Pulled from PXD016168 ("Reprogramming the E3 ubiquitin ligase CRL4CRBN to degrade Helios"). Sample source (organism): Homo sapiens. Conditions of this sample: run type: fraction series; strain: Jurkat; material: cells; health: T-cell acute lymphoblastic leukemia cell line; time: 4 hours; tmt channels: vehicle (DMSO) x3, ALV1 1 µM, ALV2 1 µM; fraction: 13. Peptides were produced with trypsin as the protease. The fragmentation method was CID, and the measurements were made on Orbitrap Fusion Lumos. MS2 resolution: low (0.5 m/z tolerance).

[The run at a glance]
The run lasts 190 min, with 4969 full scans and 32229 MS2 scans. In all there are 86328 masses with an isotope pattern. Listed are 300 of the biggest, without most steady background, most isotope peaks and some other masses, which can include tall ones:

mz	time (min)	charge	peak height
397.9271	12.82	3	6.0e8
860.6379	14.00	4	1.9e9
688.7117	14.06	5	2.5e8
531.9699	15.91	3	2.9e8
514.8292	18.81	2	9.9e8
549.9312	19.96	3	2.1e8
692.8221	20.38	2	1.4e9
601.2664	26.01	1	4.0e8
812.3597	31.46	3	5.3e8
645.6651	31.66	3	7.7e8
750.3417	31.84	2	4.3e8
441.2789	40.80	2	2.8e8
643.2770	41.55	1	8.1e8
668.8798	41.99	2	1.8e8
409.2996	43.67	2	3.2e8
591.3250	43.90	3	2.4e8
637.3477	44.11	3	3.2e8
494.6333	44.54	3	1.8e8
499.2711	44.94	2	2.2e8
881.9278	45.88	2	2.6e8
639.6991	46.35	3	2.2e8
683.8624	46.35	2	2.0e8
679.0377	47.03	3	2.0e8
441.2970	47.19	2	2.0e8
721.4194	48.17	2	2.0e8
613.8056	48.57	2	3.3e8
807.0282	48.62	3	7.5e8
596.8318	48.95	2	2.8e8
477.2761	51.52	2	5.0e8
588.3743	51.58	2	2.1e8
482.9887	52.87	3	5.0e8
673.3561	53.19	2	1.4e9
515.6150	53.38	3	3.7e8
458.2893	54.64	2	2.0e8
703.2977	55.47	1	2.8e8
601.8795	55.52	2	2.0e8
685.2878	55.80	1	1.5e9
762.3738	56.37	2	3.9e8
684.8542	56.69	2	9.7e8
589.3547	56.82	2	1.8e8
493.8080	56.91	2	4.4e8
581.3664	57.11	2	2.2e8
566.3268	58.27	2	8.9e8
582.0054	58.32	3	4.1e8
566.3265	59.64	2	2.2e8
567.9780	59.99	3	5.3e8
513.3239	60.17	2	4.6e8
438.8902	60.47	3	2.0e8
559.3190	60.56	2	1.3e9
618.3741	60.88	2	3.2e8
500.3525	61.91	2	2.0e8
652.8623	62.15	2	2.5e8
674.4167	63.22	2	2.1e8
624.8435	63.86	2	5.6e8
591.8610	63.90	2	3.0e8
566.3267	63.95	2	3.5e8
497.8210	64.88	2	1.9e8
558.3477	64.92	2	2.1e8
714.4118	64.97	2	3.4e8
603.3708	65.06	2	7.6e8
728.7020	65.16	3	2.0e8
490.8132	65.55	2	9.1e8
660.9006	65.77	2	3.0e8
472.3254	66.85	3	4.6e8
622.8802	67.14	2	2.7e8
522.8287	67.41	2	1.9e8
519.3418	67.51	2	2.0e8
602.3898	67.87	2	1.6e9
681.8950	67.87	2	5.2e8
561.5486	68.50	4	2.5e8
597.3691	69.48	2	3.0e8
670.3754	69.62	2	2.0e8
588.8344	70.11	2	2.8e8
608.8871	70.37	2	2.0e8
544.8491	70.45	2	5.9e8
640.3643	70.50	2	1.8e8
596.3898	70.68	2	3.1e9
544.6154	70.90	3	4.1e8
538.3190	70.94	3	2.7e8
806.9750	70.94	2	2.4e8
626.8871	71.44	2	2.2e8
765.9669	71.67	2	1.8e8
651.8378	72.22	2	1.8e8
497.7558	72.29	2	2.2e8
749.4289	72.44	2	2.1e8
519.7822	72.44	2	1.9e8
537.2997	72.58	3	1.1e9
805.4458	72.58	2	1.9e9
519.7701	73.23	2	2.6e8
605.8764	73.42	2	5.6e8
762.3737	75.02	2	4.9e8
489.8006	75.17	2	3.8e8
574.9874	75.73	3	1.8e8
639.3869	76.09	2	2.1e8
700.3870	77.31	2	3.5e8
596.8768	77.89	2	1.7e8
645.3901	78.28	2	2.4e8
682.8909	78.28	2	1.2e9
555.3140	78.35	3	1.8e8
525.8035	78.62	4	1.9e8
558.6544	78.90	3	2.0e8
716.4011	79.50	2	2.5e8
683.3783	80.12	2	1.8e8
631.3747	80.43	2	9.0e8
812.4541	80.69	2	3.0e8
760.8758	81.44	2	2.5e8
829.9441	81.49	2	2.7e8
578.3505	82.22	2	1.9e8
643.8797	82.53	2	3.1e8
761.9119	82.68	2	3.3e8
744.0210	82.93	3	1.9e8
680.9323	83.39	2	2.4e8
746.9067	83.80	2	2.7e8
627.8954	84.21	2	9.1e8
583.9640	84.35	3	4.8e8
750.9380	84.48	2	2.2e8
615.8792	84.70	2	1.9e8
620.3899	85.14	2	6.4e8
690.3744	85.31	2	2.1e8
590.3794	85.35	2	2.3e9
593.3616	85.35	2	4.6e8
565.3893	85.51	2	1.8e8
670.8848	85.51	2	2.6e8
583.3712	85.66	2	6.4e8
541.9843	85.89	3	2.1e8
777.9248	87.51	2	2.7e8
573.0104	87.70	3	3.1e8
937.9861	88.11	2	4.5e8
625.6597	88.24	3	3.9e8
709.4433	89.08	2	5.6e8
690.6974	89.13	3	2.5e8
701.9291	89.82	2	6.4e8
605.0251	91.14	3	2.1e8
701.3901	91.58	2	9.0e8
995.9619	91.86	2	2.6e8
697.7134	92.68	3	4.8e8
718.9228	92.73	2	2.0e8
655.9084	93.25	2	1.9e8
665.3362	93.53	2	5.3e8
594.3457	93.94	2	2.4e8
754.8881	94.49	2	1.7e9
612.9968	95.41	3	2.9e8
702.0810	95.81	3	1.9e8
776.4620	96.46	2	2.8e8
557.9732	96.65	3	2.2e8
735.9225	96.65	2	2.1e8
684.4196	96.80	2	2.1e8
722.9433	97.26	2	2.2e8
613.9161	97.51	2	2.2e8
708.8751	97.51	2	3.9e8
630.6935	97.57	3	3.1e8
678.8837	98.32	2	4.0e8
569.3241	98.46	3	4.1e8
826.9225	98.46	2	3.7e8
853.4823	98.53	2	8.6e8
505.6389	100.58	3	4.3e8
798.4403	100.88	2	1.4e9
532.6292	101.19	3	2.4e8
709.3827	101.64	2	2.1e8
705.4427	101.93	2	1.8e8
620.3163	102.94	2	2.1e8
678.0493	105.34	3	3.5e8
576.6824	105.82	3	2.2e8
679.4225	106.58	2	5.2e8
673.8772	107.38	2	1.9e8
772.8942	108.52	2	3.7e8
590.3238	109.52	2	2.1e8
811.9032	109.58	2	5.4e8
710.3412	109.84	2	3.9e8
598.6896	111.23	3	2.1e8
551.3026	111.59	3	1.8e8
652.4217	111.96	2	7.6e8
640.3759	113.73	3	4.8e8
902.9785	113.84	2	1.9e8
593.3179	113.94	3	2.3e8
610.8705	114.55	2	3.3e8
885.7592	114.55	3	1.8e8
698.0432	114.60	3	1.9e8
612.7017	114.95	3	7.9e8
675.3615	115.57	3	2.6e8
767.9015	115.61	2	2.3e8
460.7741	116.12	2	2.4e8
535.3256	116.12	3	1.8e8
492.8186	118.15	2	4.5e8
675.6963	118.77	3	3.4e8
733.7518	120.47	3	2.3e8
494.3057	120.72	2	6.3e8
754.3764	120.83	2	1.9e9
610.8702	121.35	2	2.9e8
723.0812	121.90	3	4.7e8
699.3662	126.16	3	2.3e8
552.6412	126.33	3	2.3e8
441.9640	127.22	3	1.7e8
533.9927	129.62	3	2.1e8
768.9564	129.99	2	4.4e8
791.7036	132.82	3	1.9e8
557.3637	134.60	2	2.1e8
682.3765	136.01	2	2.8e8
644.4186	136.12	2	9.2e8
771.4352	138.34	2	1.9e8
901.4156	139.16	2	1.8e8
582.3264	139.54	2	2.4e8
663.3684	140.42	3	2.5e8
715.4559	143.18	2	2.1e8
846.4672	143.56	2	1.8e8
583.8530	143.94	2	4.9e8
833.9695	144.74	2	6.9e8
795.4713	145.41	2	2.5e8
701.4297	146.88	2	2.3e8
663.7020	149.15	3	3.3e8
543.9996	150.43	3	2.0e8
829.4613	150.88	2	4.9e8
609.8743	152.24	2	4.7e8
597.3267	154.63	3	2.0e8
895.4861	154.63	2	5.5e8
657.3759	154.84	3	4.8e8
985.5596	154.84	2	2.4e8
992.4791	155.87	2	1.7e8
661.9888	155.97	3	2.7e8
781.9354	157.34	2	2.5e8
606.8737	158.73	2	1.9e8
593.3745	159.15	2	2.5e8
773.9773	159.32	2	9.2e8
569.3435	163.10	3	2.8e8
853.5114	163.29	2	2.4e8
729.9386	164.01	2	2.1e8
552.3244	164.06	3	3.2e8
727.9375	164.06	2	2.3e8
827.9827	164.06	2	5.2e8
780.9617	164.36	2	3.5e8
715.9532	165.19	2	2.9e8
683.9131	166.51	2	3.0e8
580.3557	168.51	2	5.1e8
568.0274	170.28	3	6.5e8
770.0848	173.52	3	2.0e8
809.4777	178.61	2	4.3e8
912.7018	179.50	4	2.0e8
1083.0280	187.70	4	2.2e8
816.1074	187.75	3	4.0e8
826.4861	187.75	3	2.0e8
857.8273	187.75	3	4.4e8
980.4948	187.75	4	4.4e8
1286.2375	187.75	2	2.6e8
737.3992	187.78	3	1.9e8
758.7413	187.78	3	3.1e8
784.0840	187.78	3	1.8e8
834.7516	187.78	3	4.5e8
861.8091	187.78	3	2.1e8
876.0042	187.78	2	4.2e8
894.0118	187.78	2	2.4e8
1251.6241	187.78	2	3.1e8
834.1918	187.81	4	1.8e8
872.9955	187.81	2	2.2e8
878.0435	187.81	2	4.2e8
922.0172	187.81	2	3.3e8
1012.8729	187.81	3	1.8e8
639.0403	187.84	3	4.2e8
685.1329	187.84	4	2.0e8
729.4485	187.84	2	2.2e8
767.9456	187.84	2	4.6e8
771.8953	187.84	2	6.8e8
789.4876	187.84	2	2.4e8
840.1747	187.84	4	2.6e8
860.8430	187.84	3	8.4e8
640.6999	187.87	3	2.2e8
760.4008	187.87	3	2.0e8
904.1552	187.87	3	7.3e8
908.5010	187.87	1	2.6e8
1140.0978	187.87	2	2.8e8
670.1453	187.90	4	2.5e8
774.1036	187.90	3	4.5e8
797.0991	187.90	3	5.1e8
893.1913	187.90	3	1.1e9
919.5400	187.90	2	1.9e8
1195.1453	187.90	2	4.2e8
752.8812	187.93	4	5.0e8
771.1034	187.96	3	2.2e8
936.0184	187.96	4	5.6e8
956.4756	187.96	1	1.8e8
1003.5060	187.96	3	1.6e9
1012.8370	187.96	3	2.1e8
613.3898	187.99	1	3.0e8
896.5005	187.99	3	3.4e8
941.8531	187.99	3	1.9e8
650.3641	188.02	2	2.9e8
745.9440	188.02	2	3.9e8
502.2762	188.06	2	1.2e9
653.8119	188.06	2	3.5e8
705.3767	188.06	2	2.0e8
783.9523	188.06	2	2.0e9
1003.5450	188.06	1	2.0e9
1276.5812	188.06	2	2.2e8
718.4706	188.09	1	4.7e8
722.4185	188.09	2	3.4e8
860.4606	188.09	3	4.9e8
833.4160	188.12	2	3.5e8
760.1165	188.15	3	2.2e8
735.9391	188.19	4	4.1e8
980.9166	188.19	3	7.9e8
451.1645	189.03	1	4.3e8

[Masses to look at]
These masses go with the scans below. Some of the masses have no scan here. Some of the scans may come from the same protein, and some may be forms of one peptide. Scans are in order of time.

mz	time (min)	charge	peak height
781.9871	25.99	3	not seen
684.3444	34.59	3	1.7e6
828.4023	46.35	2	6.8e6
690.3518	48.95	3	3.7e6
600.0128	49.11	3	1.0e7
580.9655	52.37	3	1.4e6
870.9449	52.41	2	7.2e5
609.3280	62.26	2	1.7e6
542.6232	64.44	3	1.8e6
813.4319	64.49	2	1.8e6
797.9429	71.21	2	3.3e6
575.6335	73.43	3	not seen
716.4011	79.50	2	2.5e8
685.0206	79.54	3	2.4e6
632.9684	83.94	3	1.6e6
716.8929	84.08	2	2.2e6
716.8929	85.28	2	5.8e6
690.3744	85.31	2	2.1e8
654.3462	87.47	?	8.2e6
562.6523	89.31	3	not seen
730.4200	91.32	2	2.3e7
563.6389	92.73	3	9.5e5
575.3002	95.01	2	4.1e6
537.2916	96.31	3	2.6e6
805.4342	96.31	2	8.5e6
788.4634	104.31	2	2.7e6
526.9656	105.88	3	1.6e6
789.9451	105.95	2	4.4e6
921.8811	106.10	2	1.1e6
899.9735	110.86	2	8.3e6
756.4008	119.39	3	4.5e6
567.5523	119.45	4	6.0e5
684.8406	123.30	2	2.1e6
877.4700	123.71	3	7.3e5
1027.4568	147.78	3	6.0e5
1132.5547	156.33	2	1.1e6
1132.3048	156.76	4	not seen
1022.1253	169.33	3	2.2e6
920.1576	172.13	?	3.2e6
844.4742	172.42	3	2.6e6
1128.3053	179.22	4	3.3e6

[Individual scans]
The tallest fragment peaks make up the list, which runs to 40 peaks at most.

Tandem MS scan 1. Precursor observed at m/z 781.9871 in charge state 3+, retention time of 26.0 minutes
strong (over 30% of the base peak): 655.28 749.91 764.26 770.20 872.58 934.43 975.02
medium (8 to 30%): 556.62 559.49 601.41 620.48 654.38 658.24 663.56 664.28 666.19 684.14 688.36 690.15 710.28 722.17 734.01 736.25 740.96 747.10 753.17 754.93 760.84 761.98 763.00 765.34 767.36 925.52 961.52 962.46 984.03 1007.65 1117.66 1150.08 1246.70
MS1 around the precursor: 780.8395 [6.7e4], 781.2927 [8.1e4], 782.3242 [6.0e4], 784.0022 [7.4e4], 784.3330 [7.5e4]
Labelled peaks:
- 688.36: b11-H2O++
- 761.98: b12++
- 925.52: b15-H2O++
- 934.43: b15++
- 975.02: b16-H2O++
- 984.03: b16++
- 1117.66: b9
- 1246.70: b10
Likeliest peptide: (tmt)-SGPTDDGEEEM(ox)EEDTVTNGS (0.60)
Source protein: U2 small nuclear ribonucleoprotein A' (SNRPA1, P09661), if the peptide is right

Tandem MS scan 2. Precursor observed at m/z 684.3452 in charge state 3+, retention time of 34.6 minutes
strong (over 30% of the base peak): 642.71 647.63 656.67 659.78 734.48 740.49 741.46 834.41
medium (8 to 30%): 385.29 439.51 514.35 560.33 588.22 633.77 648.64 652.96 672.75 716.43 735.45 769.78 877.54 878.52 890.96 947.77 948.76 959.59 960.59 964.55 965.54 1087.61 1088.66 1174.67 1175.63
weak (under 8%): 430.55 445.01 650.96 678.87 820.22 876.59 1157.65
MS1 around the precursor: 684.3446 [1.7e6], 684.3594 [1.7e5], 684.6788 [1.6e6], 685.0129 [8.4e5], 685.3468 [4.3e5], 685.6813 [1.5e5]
Labelled peaks:
- 385.29: y3
- 439.51: y7++
- 445.01: b8++
- 514.35: y4
- 560.33: b4
- 588.22: b11++
- 647.63: b12-H2O++
- 656.67: b12++
- 659.78: y12++
- 716.43: b6-H2O
- 734.48: b6
- 735.45: b6 13C
- 740.49: y6
- 741.46: y6 13C
- 769.78: b14++
- 877.54: y7
- 959.59: b9
- 964.55: y8
- 1087.61: b10
- 1157.65: b11-NH3
- 1174.67: b11
Likeliest peptide: (tmt)-AAGMSSPGAQSHPEELPR (0.99)
Source protein: Unconventional myosin-IXb (MYO9B, Q13459)

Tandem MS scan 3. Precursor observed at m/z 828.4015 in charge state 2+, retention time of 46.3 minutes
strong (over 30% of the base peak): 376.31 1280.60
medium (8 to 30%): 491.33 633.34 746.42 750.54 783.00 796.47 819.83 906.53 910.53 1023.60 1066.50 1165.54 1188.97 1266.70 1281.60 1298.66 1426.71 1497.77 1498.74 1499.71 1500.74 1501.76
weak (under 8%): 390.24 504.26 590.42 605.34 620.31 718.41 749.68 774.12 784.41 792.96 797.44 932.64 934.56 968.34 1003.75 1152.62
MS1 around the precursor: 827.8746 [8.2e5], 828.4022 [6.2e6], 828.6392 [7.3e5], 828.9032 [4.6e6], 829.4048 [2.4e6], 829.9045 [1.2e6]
Labelled peaks:
- 376.31: y1
- 390.24: b1
- 491.33: y2
- 504.26: b2
- 590.42: y3
- 605.34: a3
- 633.34: b3
- 718.41: a4
- 746.42: b4
- 750.54: y4
- 906.53: b5
- 910.53: y5
- 1023.60: y6
- 1066.50: b6
- 1152.62: y7
- 1165.54: b7
- 1266.70: y8
- 1280.60: b8
- 1281.60: b8 13C
Likeliest peptide: (tmt)-C(cam)NEIC(cam)C(cam)VDK(tmt) (0.99)
Source protein: Transcriptional repressor NF-X1 (NFX1, Q12986)

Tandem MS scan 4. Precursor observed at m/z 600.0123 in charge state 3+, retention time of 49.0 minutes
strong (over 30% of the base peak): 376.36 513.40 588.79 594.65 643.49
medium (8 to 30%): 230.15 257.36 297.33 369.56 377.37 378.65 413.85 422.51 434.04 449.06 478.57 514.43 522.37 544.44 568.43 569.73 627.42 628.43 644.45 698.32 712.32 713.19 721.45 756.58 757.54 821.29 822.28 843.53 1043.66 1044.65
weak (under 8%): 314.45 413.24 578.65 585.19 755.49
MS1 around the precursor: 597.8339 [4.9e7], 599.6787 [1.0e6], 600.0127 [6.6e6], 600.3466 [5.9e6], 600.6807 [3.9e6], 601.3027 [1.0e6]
Labelled peaks:
- 257.36: y2++
- 314.45: y3++
- 376.36: y1
- 377.37: y1 13C
- 422.51: b7++
- 449.06: b8-H2O++
- 478.57: y6++
- 513.40: y2
- 514.43: y2 13C
- 544.44: b4
- 578.65: y8++
- 627.42: y3
- 628.43: y3 13C
- 643.49: b5 or b11++
- 755.49: y4
- 756.58: b6 or y12++
- 843.53: b7
- 1043.66: b9
Likeliest peptide: (tmt)-GSVAVLSAEQNHK(tmt) (0.99)
Source protein: Genetic suppressor element 1 (GSE1, Q14687)

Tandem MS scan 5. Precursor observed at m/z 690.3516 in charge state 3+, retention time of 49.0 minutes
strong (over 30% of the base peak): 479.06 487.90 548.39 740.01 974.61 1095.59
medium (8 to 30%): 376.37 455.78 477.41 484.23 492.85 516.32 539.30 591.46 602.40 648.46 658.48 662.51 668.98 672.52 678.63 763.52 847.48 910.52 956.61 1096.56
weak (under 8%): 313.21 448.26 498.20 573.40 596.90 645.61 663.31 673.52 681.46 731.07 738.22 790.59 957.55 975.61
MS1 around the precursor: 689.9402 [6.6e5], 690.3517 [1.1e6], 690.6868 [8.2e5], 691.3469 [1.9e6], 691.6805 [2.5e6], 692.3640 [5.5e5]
Labelled peaks:
- 376.37: y1
- 448.26: b2
- 455.78: b6++
- 477.41: y2
- 479.06: y7-H2O++
- 484.23: b7++
- 487.90: y7++
- 539.30: b8-H2O++
- 548.39: b8++
- 573.40: y3-H2O
- 591.46: y3
- 596.90: b9++
- 648.46: b4
- 662.51: y4
- 663.31: y4 13C
- 731.07: b12-H2O++
- 740.01: b12++
- 763.52: b5
- 790.59: y5
- 847.48: b14++
- 910.52: b6
- 956.61: y7-H2O
- 957.55: y7-H2O 13C
- 974.61: y7
- 975.61: y7 13C
- 1095.59: b8
- 1096.56: b8 13C
Likeliest peptide: (tmt)-SMSLDM(ox)GQPSQANTK(tmt) (0.98)
Source protein: Neurofibromin (NF1, P21359)

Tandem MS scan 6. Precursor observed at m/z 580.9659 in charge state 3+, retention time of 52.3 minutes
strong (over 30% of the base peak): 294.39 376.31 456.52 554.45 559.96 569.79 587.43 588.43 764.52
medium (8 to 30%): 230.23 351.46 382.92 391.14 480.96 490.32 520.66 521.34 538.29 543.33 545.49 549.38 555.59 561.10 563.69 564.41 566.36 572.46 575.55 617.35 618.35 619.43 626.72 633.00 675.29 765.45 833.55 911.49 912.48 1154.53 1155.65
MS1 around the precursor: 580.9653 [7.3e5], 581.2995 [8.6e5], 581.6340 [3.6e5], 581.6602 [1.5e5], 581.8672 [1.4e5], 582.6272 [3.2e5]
Labelled peaks:
- 294.39: y3++
- 351.46: y4++
- 376.31: y1
- 382.92: b4++
- 456.52: b5++
- 490.32: y2
- 520.66: b6++
- 587.43: y3
- 617.35: b3
- 618.35: b3 13C
- 626.72: b8++
- 764.52: b4
- 911.49: b5
- 1154.53: b7
Likeliest peptide: (tmt)-QC(cam)VFM(ox)ENPNK(tmt) (0.99)
Source protein: C2 domain-containing protein 5 (C2CD5, Q86YS7)

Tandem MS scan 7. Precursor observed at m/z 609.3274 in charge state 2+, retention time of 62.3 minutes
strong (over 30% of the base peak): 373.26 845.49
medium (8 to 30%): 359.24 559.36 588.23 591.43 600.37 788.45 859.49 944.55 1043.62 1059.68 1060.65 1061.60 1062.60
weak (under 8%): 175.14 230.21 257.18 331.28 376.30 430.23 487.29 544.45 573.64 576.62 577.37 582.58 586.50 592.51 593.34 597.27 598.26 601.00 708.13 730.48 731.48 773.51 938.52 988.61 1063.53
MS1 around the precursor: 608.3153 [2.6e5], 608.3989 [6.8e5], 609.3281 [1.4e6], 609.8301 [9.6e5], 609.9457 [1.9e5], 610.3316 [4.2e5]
Labelled peaks:
- 175.14: y1
- 257.18: y2-NH3
- 331.28: a1
- 359.24: b1
- 373.26: y3
- 487.29: b3
- 544.45: b4
- 600.37: p-H2O++
- 730.48: b5
- 788.45: y7
- 845.49: b6
- 859.49: y8
- 944.55: b7
- 1043.62: b8
Likeliest peptide: (tmt)-EAGGWDVVR (0.99)
Source protein: Protein-glucosylgalactosylhydroxylysine glucosidase (PGGHG, Q32M88)

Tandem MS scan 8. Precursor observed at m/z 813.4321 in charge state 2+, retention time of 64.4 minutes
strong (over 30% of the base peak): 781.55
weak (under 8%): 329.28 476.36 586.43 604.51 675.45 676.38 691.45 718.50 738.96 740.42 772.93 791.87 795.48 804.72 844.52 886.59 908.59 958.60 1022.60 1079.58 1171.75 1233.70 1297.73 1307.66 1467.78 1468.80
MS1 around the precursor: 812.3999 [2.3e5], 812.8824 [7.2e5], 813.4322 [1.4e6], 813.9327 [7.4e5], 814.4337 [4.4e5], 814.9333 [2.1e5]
Labelled peaks:
- 329.28: b1
- 476.36: b2
- 586.43: b3-H2O
- 604.51: b3
- 718.50: b4
- 740.42: y4
- 804.72: p-H2O++
- 886.59: b6
- 908.59: y6
- 1297.73: y9
Likeliest peptide: (tmt)-VFQNPAGC(cam)M(ox)K(tmt) (0.99)
Source protein: ADP-ribosylation factor-binding protein GGA2 (GGA2, Q9UJY4)

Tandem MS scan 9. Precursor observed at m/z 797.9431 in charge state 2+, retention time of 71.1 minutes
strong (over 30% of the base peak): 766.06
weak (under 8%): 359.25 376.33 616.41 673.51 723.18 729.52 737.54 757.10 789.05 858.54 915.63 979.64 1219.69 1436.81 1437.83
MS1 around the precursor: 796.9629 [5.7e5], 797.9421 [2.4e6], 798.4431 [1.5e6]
Labelled peaks:
- 376.33: y1
- 616.41: b3
- 729.52: b4
- 737.54: y4
- 789.05: p-H2O++
- 858.54: b5
- 979.64: y6
Likeliest peptide: (tmt)-EQELEM(ox)TIK(tmt) (0.90)
Source protein: Golgin subfamily A member 4 (GOLGA4, Q13439)

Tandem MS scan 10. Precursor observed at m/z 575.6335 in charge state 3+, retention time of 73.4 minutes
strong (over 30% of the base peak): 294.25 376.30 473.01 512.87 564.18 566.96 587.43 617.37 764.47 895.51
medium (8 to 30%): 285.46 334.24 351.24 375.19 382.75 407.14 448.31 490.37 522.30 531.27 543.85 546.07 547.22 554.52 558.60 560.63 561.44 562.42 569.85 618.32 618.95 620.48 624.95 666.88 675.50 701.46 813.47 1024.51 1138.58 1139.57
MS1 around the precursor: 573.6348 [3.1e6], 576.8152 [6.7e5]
Relative to scan 6, this peptide measures about 16.00 Da lighter. The peaks in common include that scan's b3, b4, b4++, y1, y2, y3, y3++ and y4++. Moved by the same mass, divided by the ion's charge: that scan's b5 to 895.51, b5++ to 448.31, b6++ to 512.87, b7 to 1138.58.
Labelled peaks:
- 294.25: y3++
- 351.24: y4++
- 376.30: y1
- 382.75: b4++
- 448.31: b5++
- 490.37: y2
- 512.87: b6++
- 546.07: y7-H2O++
- 587.43: y3
- 617.37: b3
- 675.50: b9++ or y9-H2O++
- 701.46: y4
- 764.47: b4
- 813.47: y5-NH3
- 895.51: b5
- 1024.51: b6
- 1138.58: b7
- 1139.57: b7 13C
Likeliest peptide: (tmt)-QC(cam)VFMENPNK(tmt) (0.99)
Source protein: C2 domain-containing protein 5 (C2CD5, Q86YS7)

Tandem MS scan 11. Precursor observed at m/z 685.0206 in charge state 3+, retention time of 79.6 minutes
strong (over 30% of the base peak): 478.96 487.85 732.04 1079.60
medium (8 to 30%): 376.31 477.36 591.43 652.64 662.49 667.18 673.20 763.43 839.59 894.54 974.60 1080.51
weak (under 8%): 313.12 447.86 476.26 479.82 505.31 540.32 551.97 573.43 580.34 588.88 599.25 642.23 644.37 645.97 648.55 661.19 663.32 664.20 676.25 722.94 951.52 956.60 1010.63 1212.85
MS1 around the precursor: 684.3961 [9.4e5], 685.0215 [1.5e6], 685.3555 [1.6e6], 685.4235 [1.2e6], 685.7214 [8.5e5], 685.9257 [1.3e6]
Against scan 5, the neutral mass is about 15.99 Da lighter. The peaks in common include that scan's b4, b5, y1, y2, y3, y4, y7 and y7++. Shifted by that mass, divided by the ion's charge: scan 5's b6 to 894.54, b7++ to 476.26, b8 to 1079.60, b8++ to 540.32, b9++ to 588.88.
Labelled peaks:
- 376.31: y1
- 476.26: b7++
- 477.36: y2
- 478.96: y7-H2O++
- 487.85: y7++
- 540.32: b8++
- 551.97: y8++
- 573.43: y3-H2O
- 588.88: b9++
- 591.43: y3
- 644.37: y4-H2O
- 645.97: y10++
- 648.55: b4
- 662.49: y4
- 663.32: y4 13C
- 722.94: b12-H2O++
- 732.04: b12++
- 763.43: b5
- 839.59: b14++
- 894.54: b6
- 951.52: b7
- 956.60: y7-H2O
- 974.60: y7
- 1079.60: b8
- 1080.51: b8 13C
Likeliest peptide: (tmt)-SMSLDMGQPSQANTK(tmt) (0.99)
Source protein: Neurofibromin (NF1, P21359)

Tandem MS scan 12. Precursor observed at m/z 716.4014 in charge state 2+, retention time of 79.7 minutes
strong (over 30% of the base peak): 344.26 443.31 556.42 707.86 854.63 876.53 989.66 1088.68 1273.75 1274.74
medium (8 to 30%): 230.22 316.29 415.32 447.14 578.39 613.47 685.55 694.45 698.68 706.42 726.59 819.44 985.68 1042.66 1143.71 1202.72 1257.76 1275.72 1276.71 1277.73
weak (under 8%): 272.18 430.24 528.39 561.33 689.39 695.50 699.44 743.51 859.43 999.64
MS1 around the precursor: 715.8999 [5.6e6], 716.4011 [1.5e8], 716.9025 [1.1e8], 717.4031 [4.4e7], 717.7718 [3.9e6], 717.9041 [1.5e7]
Labelled peaks:
- 272.18: y2-NH3
- 316.29: a1
- 344.26: b1
- 415.32: a2
- 430.24: y4-NH3
- 443.31: b2
- 447.14: y4
- 528.39: a3
- 556.42: b3
- 561.33: y5-NH3
- 578.39: y5
- 613.47: b4
- 689.39: y6-NH3
- 706.42: y6
- 707.86: p-H2O++
- 726.59: b5
- 819.44: y7
- 854.63: b6
- 859.43: y8-NH3
- 876.53: y8
- 985.68: b7
- 989.66: y9
- 1042.66: b8
- 1088.68: y10
- 1143.71: b9
- 1257.76: b10
Likeliest peptide: (tmt)-NVIGLQMGTNR (0.99)
Source protein: Transgelin-2 (TAGLN2, P37802)

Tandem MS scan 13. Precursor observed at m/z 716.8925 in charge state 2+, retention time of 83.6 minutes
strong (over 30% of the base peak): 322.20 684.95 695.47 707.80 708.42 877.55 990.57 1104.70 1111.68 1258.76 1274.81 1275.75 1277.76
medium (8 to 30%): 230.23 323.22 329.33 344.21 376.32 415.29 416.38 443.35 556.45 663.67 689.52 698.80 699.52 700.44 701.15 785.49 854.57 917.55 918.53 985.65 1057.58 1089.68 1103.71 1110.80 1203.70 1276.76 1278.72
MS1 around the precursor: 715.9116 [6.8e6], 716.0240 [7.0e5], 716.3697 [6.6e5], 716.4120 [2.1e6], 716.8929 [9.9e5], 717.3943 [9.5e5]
Against scan 12, the neutral mass is about 0.98 Da heavier. Recurring here: scan 12's b1, b2, b3, b6 and b7.
Labelled peaks:
- 344.21: b1
- 415.29: a2
- 443.35: b2
- 556.45: b3
- 707.80: p-H2O++
- 854.57: b6
- 877.55: y8
- 985.65: b7
- 990.57: y9
- 1089.68: y10
- 1258.76: b10
Likeliest peptide: (tmt)-NVIGLQMGTN(deam)R (0.98)
Source protein: Transgelin-2 (TAGLN2, P37802)

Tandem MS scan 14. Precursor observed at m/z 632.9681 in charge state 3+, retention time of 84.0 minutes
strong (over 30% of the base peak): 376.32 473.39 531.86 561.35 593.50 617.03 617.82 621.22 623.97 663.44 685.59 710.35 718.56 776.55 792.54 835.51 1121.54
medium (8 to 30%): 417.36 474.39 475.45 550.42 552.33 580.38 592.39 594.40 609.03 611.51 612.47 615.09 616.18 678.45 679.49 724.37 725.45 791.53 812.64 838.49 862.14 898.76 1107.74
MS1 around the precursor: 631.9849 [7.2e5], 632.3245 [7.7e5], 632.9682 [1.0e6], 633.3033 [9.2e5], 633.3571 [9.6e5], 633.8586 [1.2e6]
Labelled peaks:
- 417.36: a3 or b7++
- 550.42: y4
- 552.33: y10-H2O++
- 561.35: y10++
- 592.39: b4
- 609.03: y11-H2O++
- 617.82: y11++
- 663.44: b5
- 710.35: y5
- 776.55: b6
- 862.14: b15++
- 1121.54: y10
Likeliest peptide: (tmt)-GSAFAIGSD(-h2o)GLC(cam)C(cam)QSR (0.20); alternatively (tmt)-GSAFAIGS(-h2o)DGLC(cam)C(cam)QSR (0.15)
These differ only in where the modification sits.
Source protein: ATP-dependent RNA helicase DDX1 (DDX1, Q92499), if the peptide is right

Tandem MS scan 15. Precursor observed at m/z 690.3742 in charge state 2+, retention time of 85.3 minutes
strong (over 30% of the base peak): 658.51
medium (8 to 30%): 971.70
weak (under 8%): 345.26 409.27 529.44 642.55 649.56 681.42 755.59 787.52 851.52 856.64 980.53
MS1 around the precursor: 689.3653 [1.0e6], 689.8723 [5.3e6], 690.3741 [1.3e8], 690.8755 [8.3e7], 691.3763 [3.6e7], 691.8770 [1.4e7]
Labelled peaks:
- 409.27: y3
- 529.44: b3
- 642.55: b4
- 755.59: b5
- 851.52: y7
- 856.64: b6
- 971.70: b7
- 980.53: y8
Likeliest peptide: (tmt)-GIEILTDM(ox)SR (0.99)
Source protein: T-complex protein 1 subunit delta (CCT4, P50991)

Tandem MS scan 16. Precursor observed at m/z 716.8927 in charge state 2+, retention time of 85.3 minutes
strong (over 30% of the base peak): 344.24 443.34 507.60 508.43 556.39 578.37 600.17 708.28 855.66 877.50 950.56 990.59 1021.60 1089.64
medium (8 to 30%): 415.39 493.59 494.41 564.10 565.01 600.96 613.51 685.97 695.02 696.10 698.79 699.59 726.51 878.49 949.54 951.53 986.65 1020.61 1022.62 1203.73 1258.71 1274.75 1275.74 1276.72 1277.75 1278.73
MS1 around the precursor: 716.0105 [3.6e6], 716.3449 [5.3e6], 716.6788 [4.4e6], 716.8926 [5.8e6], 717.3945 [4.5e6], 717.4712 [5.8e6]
Same precursor as scan 13, but 2 min later. A modification may sit on another residue here, which would move the fragments between the two sites. The peaks in common include that scan's b1, b2, b3, b10, y8, y9 and y10.
Labelled peaks:
- 344.24: b1
- 415.39: a2
- 443.34: b2
- 556.39: b3
- 578.37: y5
- 613.51: b4
- 708.28: p-H2O++
- 726.51: b5
- 855.66: b6
- 877.50: y8
- 878.49: y8 13C
- 986.65: b7
- 990.59: y9
- 1089.64: y10
- 1258.71: b10
Likeliest peptide: (tmt)-NVIGLQ(deam)MGTNR (0.99)
Source protein: Transgelin-2 (TAGLN2, P37802)

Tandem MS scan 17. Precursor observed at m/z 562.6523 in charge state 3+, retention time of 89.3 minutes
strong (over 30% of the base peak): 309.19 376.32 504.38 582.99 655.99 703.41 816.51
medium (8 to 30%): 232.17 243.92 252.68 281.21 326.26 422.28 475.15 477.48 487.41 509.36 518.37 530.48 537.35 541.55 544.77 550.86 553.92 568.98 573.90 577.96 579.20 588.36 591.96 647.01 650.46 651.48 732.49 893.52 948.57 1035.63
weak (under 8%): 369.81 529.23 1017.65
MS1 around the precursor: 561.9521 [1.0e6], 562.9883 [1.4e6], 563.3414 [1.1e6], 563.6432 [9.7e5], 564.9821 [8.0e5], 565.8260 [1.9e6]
Labelled peaks:
- 252.68: y2++
- 326.26: y3++
- 369.81: y4++
- 376.32: y1
- 475.15: b9++
- 487.41: y2-NH3
- 504.38: y2
- 509.36: b10-H2O++
- 518.37: b10++
- 582.99: b11-H2O++
- 591.96: b11++
- 647.01: b12-H2O++
- 651.48: y3
- 655.99: b12++
- 732.49: b7
- 948.57: b9
- 1017.65: b10-H2O
- 1035.63: b10
Likeliest peptide: GIHPTIISESFQK(tmt) (0.80)
Source protein: T-complex protein 1 subunit delta (CCT4, P50991), if the peptide is right

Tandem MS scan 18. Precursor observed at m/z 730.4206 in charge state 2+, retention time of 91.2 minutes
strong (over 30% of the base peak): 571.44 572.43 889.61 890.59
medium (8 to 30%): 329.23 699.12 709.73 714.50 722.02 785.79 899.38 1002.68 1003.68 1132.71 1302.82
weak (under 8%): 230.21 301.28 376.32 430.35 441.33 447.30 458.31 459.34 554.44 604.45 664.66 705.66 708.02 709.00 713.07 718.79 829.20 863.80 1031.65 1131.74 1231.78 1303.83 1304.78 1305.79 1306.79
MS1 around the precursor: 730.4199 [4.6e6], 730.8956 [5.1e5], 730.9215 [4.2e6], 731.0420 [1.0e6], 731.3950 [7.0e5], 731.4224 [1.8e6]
Labelled peaks:
- 301.28: a1
- 329.23: b1
- 430.35: b2
- 441.33: y4-NH3
- 458.31: y4
- 554.44: y5-NH3
- 571.44: y5
- 604.45: b4
- 889.61: b7
- 1002.68: b8
- 1131.74: y11
Likeliest peptide: (tmt)-VTSSLGDIPVSR (0.90)
Source protein: ADP-ribosylation factor-binding protein GGA2 (GGA2, Q9UJY4)

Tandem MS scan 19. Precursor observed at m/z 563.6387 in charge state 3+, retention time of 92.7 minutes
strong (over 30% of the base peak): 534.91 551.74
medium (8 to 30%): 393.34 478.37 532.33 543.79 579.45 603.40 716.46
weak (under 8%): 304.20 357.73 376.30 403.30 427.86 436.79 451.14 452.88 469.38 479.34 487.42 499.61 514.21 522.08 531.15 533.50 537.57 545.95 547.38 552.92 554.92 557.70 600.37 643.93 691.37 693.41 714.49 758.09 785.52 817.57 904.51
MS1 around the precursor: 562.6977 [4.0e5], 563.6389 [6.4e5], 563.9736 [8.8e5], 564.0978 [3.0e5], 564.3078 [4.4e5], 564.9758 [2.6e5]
Labelled peaks:
- 304.20: y2
- 393.34: b6++
- 403.30: y3
- 436.79: b7++
- 452.88: y8++
- 478.37: b8-H2O++
- 487.42: b8++
- 532.33: y4
- 533.50: y4 13C
- 534.91: b9-H2O++
- 543.79: b9++
- 579.45: b10++
- 600.37: b4
- 603.40: y5
- 643.93: b11++
- 693.41: b12++
- 714.49: b5
- 716.46: y6
- 758.09: b13++
- 785.52: b6
- 817.57: y7
- 904.51: y8
Likeliest peptide: (tmt)-N(deam)AIANASTLAEVER (0.80); alternatively (tmt)-NAIAN(deam)ASTLAEVER (0.10)
These differ only in where the modification sits.
Source protein: U2 small nuclear ribonucleoprotein A' (SNRPA1, P09661)

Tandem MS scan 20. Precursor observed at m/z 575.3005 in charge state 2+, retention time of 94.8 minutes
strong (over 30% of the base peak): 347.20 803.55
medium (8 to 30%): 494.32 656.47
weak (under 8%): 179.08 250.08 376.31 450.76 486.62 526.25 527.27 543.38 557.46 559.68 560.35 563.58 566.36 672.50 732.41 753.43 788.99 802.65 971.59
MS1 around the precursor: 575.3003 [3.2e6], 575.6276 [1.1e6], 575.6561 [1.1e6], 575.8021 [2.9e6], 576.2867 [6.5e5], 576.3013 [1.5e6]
Labelled peaks:
- 179.08: y1
- 250.08: y2
- 347.20: y3
- 494.32: y4
- 526.25: b3-NH3
- 543.38: b3
- 566.36: p-H2O++
- 656.47: b4
- 803.55: b5
- 971.59: b7
Likeliest peptide: (tmt)-NQALFPAC(cam) (0.99)
Source protein: ATP-dependent RNA helicase DDX1 (DDX1, Q92499)

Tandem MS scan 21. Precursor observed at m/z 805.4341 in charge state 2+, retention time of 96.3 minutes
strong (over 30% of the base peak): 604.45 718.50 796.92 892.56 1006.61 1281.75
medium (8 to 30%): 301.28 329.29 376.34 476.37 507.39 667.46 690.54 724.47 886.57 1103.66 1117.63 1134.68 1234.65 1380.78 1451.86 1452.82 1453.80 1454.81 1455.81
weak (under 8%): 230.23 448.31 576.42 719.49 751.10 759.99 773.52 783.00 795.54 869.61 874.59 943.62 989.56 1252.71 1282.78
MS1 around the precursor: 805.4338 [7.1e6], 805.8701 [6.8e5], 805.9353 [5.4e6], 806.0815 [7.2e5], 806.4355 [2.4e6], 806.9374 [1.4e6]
Against scan 8, the neutral mass is about 16.00 Da lighter. The peaks in common include that scan's b1, b2, b3, b4 and b6. Shifted by that mass: scan 8's y4 to 724.47, y6 to 892.56, y9 to 1281.75.
Labelled peaks:
- 301.28: a1
- 329.29: b1
- 376.34: y1
- 448.31: a2
- 476.37: b2
- 507.39: y2
- 576.42: a3
- 604.45: b3
- 667.46: y3
- 690.54: a4
- 718.50: b4
- 719.49: b4 13C
- 724.47: y4
- 795.54: y5
- 796.92: p-H2O++
- 869.61: b6-NH3
- 874.59: y6-H2O
- 886.57: b6
- 892.56: y6
- 943.62: b7
- 989.56: y7-NH3
- 1006.61: y7
- 1103.66: b8
- 1117.63: y8-NH3
- 1134.68: y8
- 1234.65: b9
- 1281.75: y9
- 1282.78: y9 13C
Likeliest peptide: (tmt)-VFQNPAGC(cam)MK(tmt) (0.99)
Source protein: ADP-ribosylation factor-binding protein GGA2 (GGA2, Q9UJY4)

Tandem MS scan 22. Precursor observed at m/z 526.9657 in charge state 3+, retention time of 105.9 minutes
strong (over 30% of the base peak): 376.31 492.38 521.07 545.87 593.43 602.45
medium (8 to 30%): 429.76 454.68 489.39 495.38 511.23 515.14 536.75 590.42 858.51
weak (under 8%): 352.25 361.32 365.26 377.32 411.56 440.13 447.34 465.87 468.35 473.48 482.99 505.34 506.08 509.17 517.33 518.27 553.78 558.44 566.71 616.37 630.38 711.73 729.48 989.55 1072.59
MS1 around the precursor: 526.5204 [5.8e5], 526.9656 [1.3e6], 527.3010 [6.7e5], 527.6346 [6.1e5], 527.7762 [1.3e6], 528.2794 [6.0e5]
Against scan 9, this peptide measures about 16.00 Da lighter. The peaks in common include scan 9's b3, b4, b5 and y1.
Labelled peaks:
- 361.32: y4++
- 365.26: b4++
- 376.31: y1
- 377.32: y1 13C
- 429.76: b5++
- 489.39: y2
- 495.38: b6++
- 521.07: p-H2O+++
- 536.75: b7-H2O++
- 545.87: b7++
- 590.42: y3
- 593.43: b8-H2O++
- 602.45: b8++
- 616.37: b3
- 729.48: b4
- 858.51: b5
- 989.55: b6
- 1072.59: b7-H2O
Likeliest peptide: (tmt)-EQELEMTIK(tmt) (0.99)
Source protein: Golgin subfamily A member 4 (GOLGA4, Q13439)

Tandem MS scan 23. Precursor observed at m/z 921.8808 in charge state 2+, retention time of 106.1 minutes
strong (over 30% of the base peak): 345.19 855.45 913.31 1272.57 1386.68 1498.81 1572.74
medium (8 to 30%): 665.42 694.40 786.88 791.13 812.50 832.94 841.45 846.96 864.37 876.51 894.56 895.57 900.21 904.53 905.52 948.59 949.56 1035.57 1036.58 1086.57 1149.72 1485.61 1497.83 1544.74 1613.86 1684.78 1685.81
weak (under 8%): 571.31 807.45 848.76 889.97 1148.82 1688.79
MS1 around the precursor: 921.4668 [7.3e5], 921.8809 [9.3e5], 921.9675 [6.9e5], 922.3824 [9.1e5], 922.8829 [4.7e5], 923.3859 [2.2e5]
Labelled peaks:
- 571.31: y4
- 665.42: b3
- 812.50: b4
- 855.45: b11++
- 913.31: p-H2O++
- 1086.57: b6
- 1272.57: b8
- 1386.68: b9
- 1485.61: y11
- 1544.74: a10
- 1572.74: b10
Likeliest peptide: (tmt)-QFC(cam)FNC(cam)GENWHD (0.99)
Source protein: E3 ubiquitin-protein ligase ARIH1 (ARIH1, Q9Y4X5)

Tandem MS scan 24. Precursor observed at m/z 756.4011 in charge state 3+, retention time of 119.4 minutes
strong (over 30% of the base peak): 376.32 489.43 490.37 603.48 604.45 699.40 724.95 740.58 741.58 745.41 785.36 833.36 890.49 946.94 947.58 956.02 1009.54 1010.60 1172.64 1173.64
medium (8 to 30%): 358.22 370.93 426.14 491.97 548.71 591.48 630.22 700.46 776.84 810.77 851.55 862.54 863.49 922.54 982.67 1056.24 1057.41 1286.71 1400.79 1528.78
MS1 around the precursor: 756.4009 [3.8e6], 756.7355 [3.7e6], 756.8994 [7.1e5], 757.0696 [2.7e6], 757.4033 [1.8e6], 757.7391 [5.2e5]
Labelled peaks:
- 358.22: b1
- 370.93: y4++
- 376.32: y1
- 489.43: y2
- 491.97: y6++
- 548.71: y7++
- 603.48: y3
- 604.45: y3 13C
- 630.22: y8++
- 699.40: b4
- 740.58: y4
- 741.58: y4 13C
- 785.36: y10++
- 833.36: b11++
- 851.55: y5-NH3
- 862.54: b5
- 863.49: b5 13C
- 946.94: b13++
- 982.67: y6
- 1009.54: b6
- 1172.64: b7
Likeliest peptide: (tmt)-QPEDYFYLNQHNLK(tmt) (0.99)
Source protein: Unconventional myosin-IXb (MYO9B, Q13459)

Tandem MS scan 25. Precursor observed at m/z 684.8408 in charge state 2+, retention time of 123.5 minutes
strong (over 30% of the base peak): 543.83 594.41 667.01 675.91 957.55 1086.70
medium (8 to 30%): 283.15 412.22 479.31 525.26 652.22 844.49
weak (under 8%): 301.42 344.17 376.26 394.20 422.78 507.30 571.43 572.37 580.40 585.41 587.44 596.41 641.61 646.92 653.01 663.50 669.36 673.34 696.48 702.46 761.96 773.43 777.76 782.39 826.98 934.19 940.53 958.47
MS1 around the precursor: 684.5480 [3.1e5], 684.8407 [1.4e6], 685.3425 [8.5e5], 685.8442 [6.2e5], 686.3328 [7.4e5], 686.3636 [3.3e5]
Labelled peaks:
- 283.15: y2
- 394.20: y3-H2O
- 412.22: y3
- 507.30: y4-H2O
- 525.26: y4
- 587.44: b3
- 596.41: y5
- 675.91: p-H2O++
- 702.46: b4
- 773.43: b5
- 782.39: y7
- 844.49: b6
- 940.53: b7-NH3
- 957.55: b7
- 958.47: b7 13C
- 1086.70: b8
Likeliest peptide: (tmt)-EDIDAAIETY (0.99)
Source protein: Ribonucleoside-diphosphate reductase large subunit (RRM1, P23921)

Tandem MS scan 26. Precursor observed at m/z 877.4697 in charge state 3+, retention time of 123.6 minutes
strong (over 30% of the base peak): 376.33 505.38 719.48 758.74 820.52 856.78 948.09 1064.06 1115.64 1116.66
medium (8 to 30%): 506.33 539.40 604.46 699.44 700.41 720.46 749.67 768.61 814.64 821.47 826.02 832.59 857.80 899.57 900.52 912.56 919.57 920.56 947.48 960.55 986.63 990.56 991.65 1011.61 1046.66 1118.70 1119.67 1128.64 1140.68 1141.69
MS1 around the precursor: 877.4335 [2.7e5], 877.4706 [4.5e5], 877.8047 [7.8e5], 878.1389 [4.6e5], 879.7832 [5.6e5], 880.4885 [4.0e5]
Labelled peaks:
- 376.33: y1
- 505.38: y2
- 506.33: y2 13C
- 604.46: y3
- 699.44: b5
- 700.41: b5 13C
- 719.48: y4
- 720.46: y4 13C
- 758.74: y12++
- 832.59: y5
- 856.78: b15++
- 899.57: b7
- 919.57: y6
- 920.56: y6 13C
- 986.63: b8
- 990.56: y7
- 991.65: y7 13C
- 1115.64: b9
- 1116.66: b9 13C
- 1118.70: y8
Likeliest peptide: (tmt)-DSPAVSLSEPATQQASLDVEK(tmt) (0.99)
Source protein: Genetic suppressor element 1 (GSE1, Q14687)

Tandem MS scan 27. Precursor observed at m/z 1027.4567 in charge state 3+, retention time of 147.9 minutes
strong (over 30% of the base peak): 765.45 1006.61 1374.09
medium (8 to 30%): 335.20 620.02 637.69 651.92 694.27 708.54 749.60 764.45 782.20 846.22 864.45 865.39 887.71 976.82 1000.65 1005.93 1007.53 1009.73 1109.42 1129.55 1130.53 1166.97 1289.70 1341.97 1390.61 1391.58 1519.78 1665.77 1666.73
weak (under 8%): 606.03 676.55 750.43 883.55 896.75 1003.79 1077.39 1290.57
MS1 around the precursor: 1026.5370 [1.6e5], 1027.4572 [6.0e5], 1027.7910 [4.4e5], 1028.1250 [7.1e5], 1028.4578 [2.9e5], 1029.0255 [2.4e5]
Labelled peaks:
- 335.20: y2
- 651.92: b10++
- 708.54: b11++
- 749.60: b5
- 750.43: b5 13C
- 782.20: b12++
- 846.22: b13++
- 864.45: b6
- 865.39: b6 13C
- 887.71: b14-H2O++
- 896.75: b14++
- 976.82: b15++
- 1006.61: y16++
- 1109.42: y18++
- 1129.55: y9
- 1130.53: y9 13C
- 1166.97: y19++
- 1289.70: y10
- 1290.57: y10 13C
- 1374.09: b22++
- 1390.61: y11
- 1391.58: y11 13C
- 1665.77: y13
- 1666.73: y13 13C
Likeliest peptide: (tmt)-IAGYDDM(ox)GPHIFQTC(cam)PSANYFDC(cam)R (0.90)
Source protein: Proteasome subunit alpha type-1 (PSMA1, P25786)

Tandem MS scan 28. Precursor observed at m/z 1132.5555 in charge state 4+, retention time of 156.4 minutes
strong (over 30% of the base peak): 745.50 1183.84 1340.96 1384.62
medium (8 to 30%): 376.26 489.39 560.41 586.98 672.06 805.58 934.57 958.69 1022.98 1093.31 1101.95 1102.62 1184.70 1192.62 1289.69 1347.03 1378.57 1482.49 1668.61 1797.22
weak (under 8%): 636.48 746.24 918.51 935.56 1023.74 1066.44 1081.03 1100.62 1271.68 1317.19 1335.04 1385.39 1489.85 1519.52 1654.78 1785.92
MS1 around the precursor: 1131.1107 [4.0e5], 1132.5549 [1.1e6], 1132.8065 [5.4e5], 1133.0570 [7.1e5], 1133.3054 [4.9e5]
Labelled peaks:
- 376.26: y1
- 489.39: y2
- 560.41: y3
- 586.98: b8++
- 636.48: b9++
- 672.06: b10++
- 745.50: b11++
- 805.58: y6
- 934.57: y7
- 935.56: y7 13C
- 958.69: b15++
- 1022.98: b16++
- 1066.44: b17++
- 1081.03: y20++
- 1101.95: b18++
- 1183.84: b19++
- 1271.68: b9
- 1482.49: b25++
- 1519.52: y28++
- 1668.61: b29++
- 1785.92: b14-NH3
- 1797.22: b32++
Likeliest peptide: (tmt)-SNHQEFEAVAM(ox)PESLESAYPEGSQVGSEVGTVEGSTALK(tmt) at M+1 (0.90)
Source protein: Transcription termination factor 1 (TTF1, Q15361)

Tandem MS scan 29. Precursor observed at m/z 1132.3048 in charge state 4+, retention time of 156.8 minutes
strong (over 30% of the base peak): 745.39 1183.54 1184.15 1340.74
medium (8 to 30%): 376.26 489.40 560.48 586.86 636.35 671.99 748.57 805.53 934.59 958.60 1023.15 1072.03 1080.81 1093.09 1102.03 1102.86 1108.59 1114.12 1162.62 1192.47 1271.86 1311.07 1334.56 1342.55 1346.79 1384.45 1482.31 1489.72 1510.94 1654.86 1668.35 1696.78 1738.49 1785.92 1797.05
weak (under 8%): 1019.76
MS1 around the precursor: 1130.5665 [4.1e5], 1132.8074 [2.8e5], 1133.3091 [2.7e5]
Labelled peaks:
- 376.26: y1
- 489.40: y2
- 560.48: y3
- 586.86: b8++
- 636.35: b9++
- 671.99: b10++
- 745.39: b11++
- 748.57: y5
- 805.53: y6
- 934.59: y7
- 958.60: b15++
- 1023.15: b16++
- 1072.03: y20-H2O++
- 1102.03: b18++
- 1162.62: y21++
- 1183.54: b19++
- 1342.55: b10
- 1482.31: b25++
- 1489.72: b11
- 1510.94: b26++
- 1668.35: b29++
- 1696.78: b30++
- 1738.49: b31-H2O++
- 1797.05: b32++
Likeliest peptide: (tmt)-SNHQEFEAVAM(ox)PESLESAYPEGSQVGSEVGTVEGSTALK(tmt) (0.90)
Source protein: Transcription termination factor 1 (TTF1, Q15361)

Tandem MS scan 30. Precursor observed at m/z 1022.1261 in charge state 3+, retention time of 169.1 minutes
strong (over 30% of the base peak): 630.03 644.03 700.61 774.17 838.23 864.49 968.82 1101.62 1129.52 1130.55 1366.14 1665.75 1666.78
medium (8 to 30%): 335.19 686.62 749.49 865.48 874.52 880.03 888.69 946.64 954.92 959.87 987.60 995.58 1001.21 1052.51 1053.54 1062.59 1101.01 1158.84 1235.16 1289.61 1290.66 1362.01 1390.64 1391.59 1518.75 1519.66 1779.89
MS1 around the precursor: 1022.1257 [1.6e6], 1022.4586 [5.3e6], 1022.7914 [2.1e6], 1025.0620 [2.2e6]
Compared with scan 27, the neutral mass is about 15.99 Da lighter. Recurring here: scan 27's b5, b6, y2, y9, y10, y11 and y13. Shifted by that mass, divided by the ion's charge: that scan's b10++ to 644.03, b11++ to 700.61, b12++ to 774.17, b13++ to 838.23, b14++ to 888.69.
Labelled peaks:
- 335.19: y2
- 644.03: b10++
- 700.61: b11++
- 749.49: b5
- 774.17: b12++
- 838.23: b13++
- 864.49: b6
- 865.48: b6 13C
- 874.52: y6
- 888.69: b14++
- 968.82: b15++
- 995.58: b7
- 1052.51: b8
- 1053.54: b8 13C
- 1101.01: y18++
- 1129.52: y9
- 1130.55: y9 13C
- 1158.84: y19++
- 1289.61: y10
- 1290.66: y10 13C
- 1362.01: y23++
- 1390.64: y11
- 1391.59: y11 13C
- 1518.75: y12
- 1519.66: y12 13C
- 1665.75: y13
- 1666.78: y13 13C
Likeliest peptide: (tmt)-IAGYDDMGPHIFQTC(cam)PSANYFDC(cam)R (0.99)
Source protein: Proteasome subunit alpha type-1 (PSMA1, P25786)

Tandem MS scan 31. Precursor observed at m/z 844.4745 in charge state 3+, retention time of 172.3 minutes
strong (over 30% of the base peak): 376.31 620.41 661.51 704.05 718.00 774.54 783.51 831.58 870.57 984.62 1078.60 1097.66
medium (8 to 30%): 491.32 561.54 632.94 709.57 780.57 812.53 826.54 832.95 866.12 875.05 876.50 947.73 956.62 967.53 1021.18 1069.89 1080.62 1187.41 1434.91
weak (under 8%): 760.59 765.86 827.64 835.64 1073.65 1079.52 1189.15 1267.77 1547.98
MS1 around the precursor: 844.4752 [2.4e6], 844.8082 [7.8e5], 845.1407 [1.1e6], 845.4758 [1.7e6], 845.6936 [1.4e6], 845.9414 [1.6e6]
Labelled peaks:
- 376.31: y1
- 491.32: y2
- 620.41: y3
- 632.94: b9++
- 661.51: b10++
- 709.57: b4
- 718.00: b11++
- 774.54: b12++
- 780.57: b5
- 783.51: y4
- 831.58: b13++
- 866.12: b14-H2O++
- 870.57: y5
- 875.05: b14++
- 876.50: y13++
- 947.73: b15-H2O++
- 956.62: b15++
- 967.53: y6-NH3
- 984.62: y6
- 1021.18: b16++
- 1069.89: b17-H2O++
- 1073.65: y17++
- 1078.60: b17++
- 1080.62: y7-NH3
- 1097.66: y7
- 1267.77: y9
- 1434.91: b11
- 1547.98: b12
Likeliest peptide: (tmt)-RPLLAPLC(cam)NGLINSYEDK(tmt) (0.99)
Source protein: E3 ubiquitin-protein ligase COP1 (COP1, Q8NHY2)

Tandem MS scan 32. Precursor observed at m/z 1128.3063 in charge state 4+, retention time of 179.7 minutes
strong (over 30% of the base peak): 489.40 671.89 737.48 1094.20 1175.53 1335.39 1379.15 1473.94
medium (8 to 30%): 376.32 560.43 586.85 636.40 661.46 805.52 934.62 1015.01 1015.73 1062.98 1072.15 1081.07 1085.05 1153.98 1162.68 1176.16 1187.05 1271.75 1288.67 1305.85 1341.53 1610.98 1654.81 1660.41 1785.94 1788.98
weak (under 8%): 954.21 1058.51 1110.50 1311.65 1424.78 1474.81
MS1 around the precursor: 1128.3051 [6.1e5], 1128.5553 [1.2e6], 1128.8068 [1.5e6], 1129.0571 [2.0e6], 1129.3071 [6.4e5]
Against scan 29, the neutral mass is about 15.99 Da lighter. Recurring here: that scan's b9++, b10++, y1, y2, y3, y6, y7 and y21++. Shifted by that mass, divided by the ion's charge: scan 29's b11++ to 737.48, b16++ to 1015.01, b18++ to 1094.20, b19++ to 1175.53, b29++ to 1660.41.
Labelled peaks:
- 376.32: y1
- 489.40: y2
- 560.43: y3
- 586.85: b8++
- 636.40: b9++
- 661.46: y4
- 671.89: b10++
- 737.48: b11++
- 805.52: y6
- 934.62: y7
- 1015.01: b16++
- 1015.73: y8-H2O
- 1058.51: b17++
- 1072.15: y20-H2O++
- 1081.07: y20++
- 1085.05: b18-H2O++
- 1094.20: b18++
- 1162.68: y21++
- 1175.53: b19++
- 1271.75: b9
- 1288.67: b21++
- 1424.78: b24++
- 1610.98: b28++
- 1660.41: b29++
- 1788.98: b32++
Likeliest peptide: (tmt)-SNHQEFEAVAMPESLESAYPEGSQVGSEVGTVEGSTALK(tmt) (0.99)
Source protein: Transcription termination factor 1 (TTF1, Q15361)

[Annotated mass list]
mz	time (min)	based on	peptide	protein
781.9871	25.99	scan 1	(tmt)-SGPTDDGEEEM(ox)EEDTVTNGS (uncertain)	SNRPA1, if the peptide is right
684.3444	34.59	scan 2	(tmt)-AAGMSSPGAQSHPEELPR	MYO9B
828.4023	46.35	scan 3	(tmt)-C(cam)NEIC(cam)C(cam)VDK(tmt)	NFX1
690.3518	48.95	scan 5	(tmt)-SMSLDM(ox)GQPSQANTK(tmt)	NF1
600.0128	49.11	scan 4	(tmt)-GSVAVLSAEQNHK(tmt)	GSE1
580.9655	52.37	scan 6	(tmt)-QC(cam)VFM(ox)ENPNK(tmt)	C2CD5
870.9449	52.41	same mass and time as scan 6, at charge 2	(tmt)-QC(cam)VFM(ox)ENPNK(tmt)	C2CD5
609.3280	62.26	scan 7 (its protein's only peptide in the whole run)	(tmt)-EAGGWDVVR	PGGHG (rests on one peptide)
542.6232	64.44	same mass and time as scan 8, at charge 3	(tmt)-VFQNPAGC(cam)M(ox)K(tmt)	GGA2
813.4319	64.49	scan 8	(tmt)-VFQNPAGC(cam)M(ox)K(tmt)	GGA2
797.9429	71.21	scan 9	(tmt)-EQELEM(ox)TIK(tmt)	GOLGA4
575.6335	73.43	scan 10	(tmt)-QC(cam)VFMENPNK(tmt)	C2CD5
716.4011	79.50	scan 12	(tmt)-NVIGLQMGTNR	TAGLN2
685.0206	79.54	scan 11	(tmt)-SMSLDMGQPSQANTK(tmt)	NF1
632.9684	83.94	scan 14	(tmt)-GSAFAIGSD(-h2o)GLC(cam)C(cam)QSR (only a guess)	DDX1, if the peptide is right
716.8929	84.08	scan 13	(tmt)-NVIGLQMGTN(deam)R	TAGLN2
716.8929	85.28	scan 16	(tmt)-NVIGLQ(deam)MGTNR	TAGLN2
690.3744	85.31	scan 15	(tmt)-GIEILTDM(ox)SR	CCT4
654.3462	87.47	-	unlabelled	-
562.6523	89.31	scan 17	GIHPTIISESFQK(tmt) (uncertain)	CCT4, if the peptide is right
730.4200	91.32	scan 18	(tmt)-VTSSLGDIPVSR	GGA2
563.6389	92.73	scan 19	(tmt)-N(deam)AIANASTLAEVER (site uncertain)	SNRPA1
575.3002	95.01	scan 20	(tmt)-NQALFPAC(cam)	DDX1
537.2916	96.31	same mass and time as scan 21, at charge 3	(tmt)-VFQNPAGC(cam)MK(tmt)	GGA2
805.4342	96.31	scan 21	(tmt)-VFQNPAGC(cam)MK(tmt)	GGA2
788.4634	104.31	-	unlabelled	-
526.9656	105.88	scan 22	(tmt)-EQELEMTIK(tmt)	GOLGA4
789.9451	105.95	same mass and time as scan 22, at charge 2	(tmt)-EQELEMTIK(tmt)	GOLGA4
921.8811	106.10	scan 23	(tmt)-QFC(cam)FNC(cam)GENWHD	ARIH1
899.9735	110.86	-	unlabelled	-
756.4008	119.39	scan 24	(tmt)-QPEDYFYLNQHNLK(tmt)	MYO9B
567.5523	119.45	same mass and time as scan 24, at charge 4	(tmt)-QPEDYFYLNQHNLK(tmt)	MYO9B
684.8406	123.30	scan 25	(tmt)-EDIDAAIETY	RRM1
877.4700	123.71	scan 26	(tmt)-DSPAVSLSEPATQQASLDVEK(tmt)	GSE1
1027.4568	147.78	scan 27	(tmt)-IAGYDDM(ox)GPHIFQTC(cam)PSANYFDC(cam)R	PSMA1
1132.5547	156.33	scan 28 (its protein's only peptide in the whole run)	(tmt)-SNHQEFEAVAM(ox)PESLESAYPEGSQVGSEVGTVEGSTALK(tmt) at M+1	TTF1 (rests on one peptide)
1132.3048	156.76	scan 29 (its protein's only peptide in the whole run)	(tmt)-SNHQEFEAVAM(ox)PESLESAYPEGSQVGSEVGTVEGSTALK(tmt)	TTF1 (rests on one peptide)
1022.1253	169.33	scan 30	(tmt)-IAGYDDMGPHIFQTC(cam)PSANYFDC(cam)R	PSMA1
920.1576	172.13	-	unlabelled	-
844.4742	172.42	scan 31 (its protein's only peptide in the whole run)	(tmt)-RPLLAPLC(cam)NGLINSYEDK(tmt)	COP1 (rests on one peptide)
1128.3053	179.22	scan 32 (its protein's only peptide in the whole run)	(tmt)-SNHQEFEAVAMPESLESAYPEGSQVGSEVGTVEGSTALK(tmt)	TTF1 (rests on one peptide)

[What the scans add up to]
- Scans 2 and 24: 2 peptides of Unconventional myosin-IXb (MYO9B, Q13459). These scans cover residues 357-370 and 712-729 of its 2157 residues.
- Scans 4 and 26: 2 peptides of Genetic suppressor element 1 (GSE1, Q14687). These scans cover residues 912-932 and 1044-1056 of its 1217 residues.
- Scans 8, 18 and 21: 2 peptides of ADP-ribosylation factor-binding protein GGA2 (GGA2, Q9UJY4). These scans cover residues 324-345 of its 613 residues.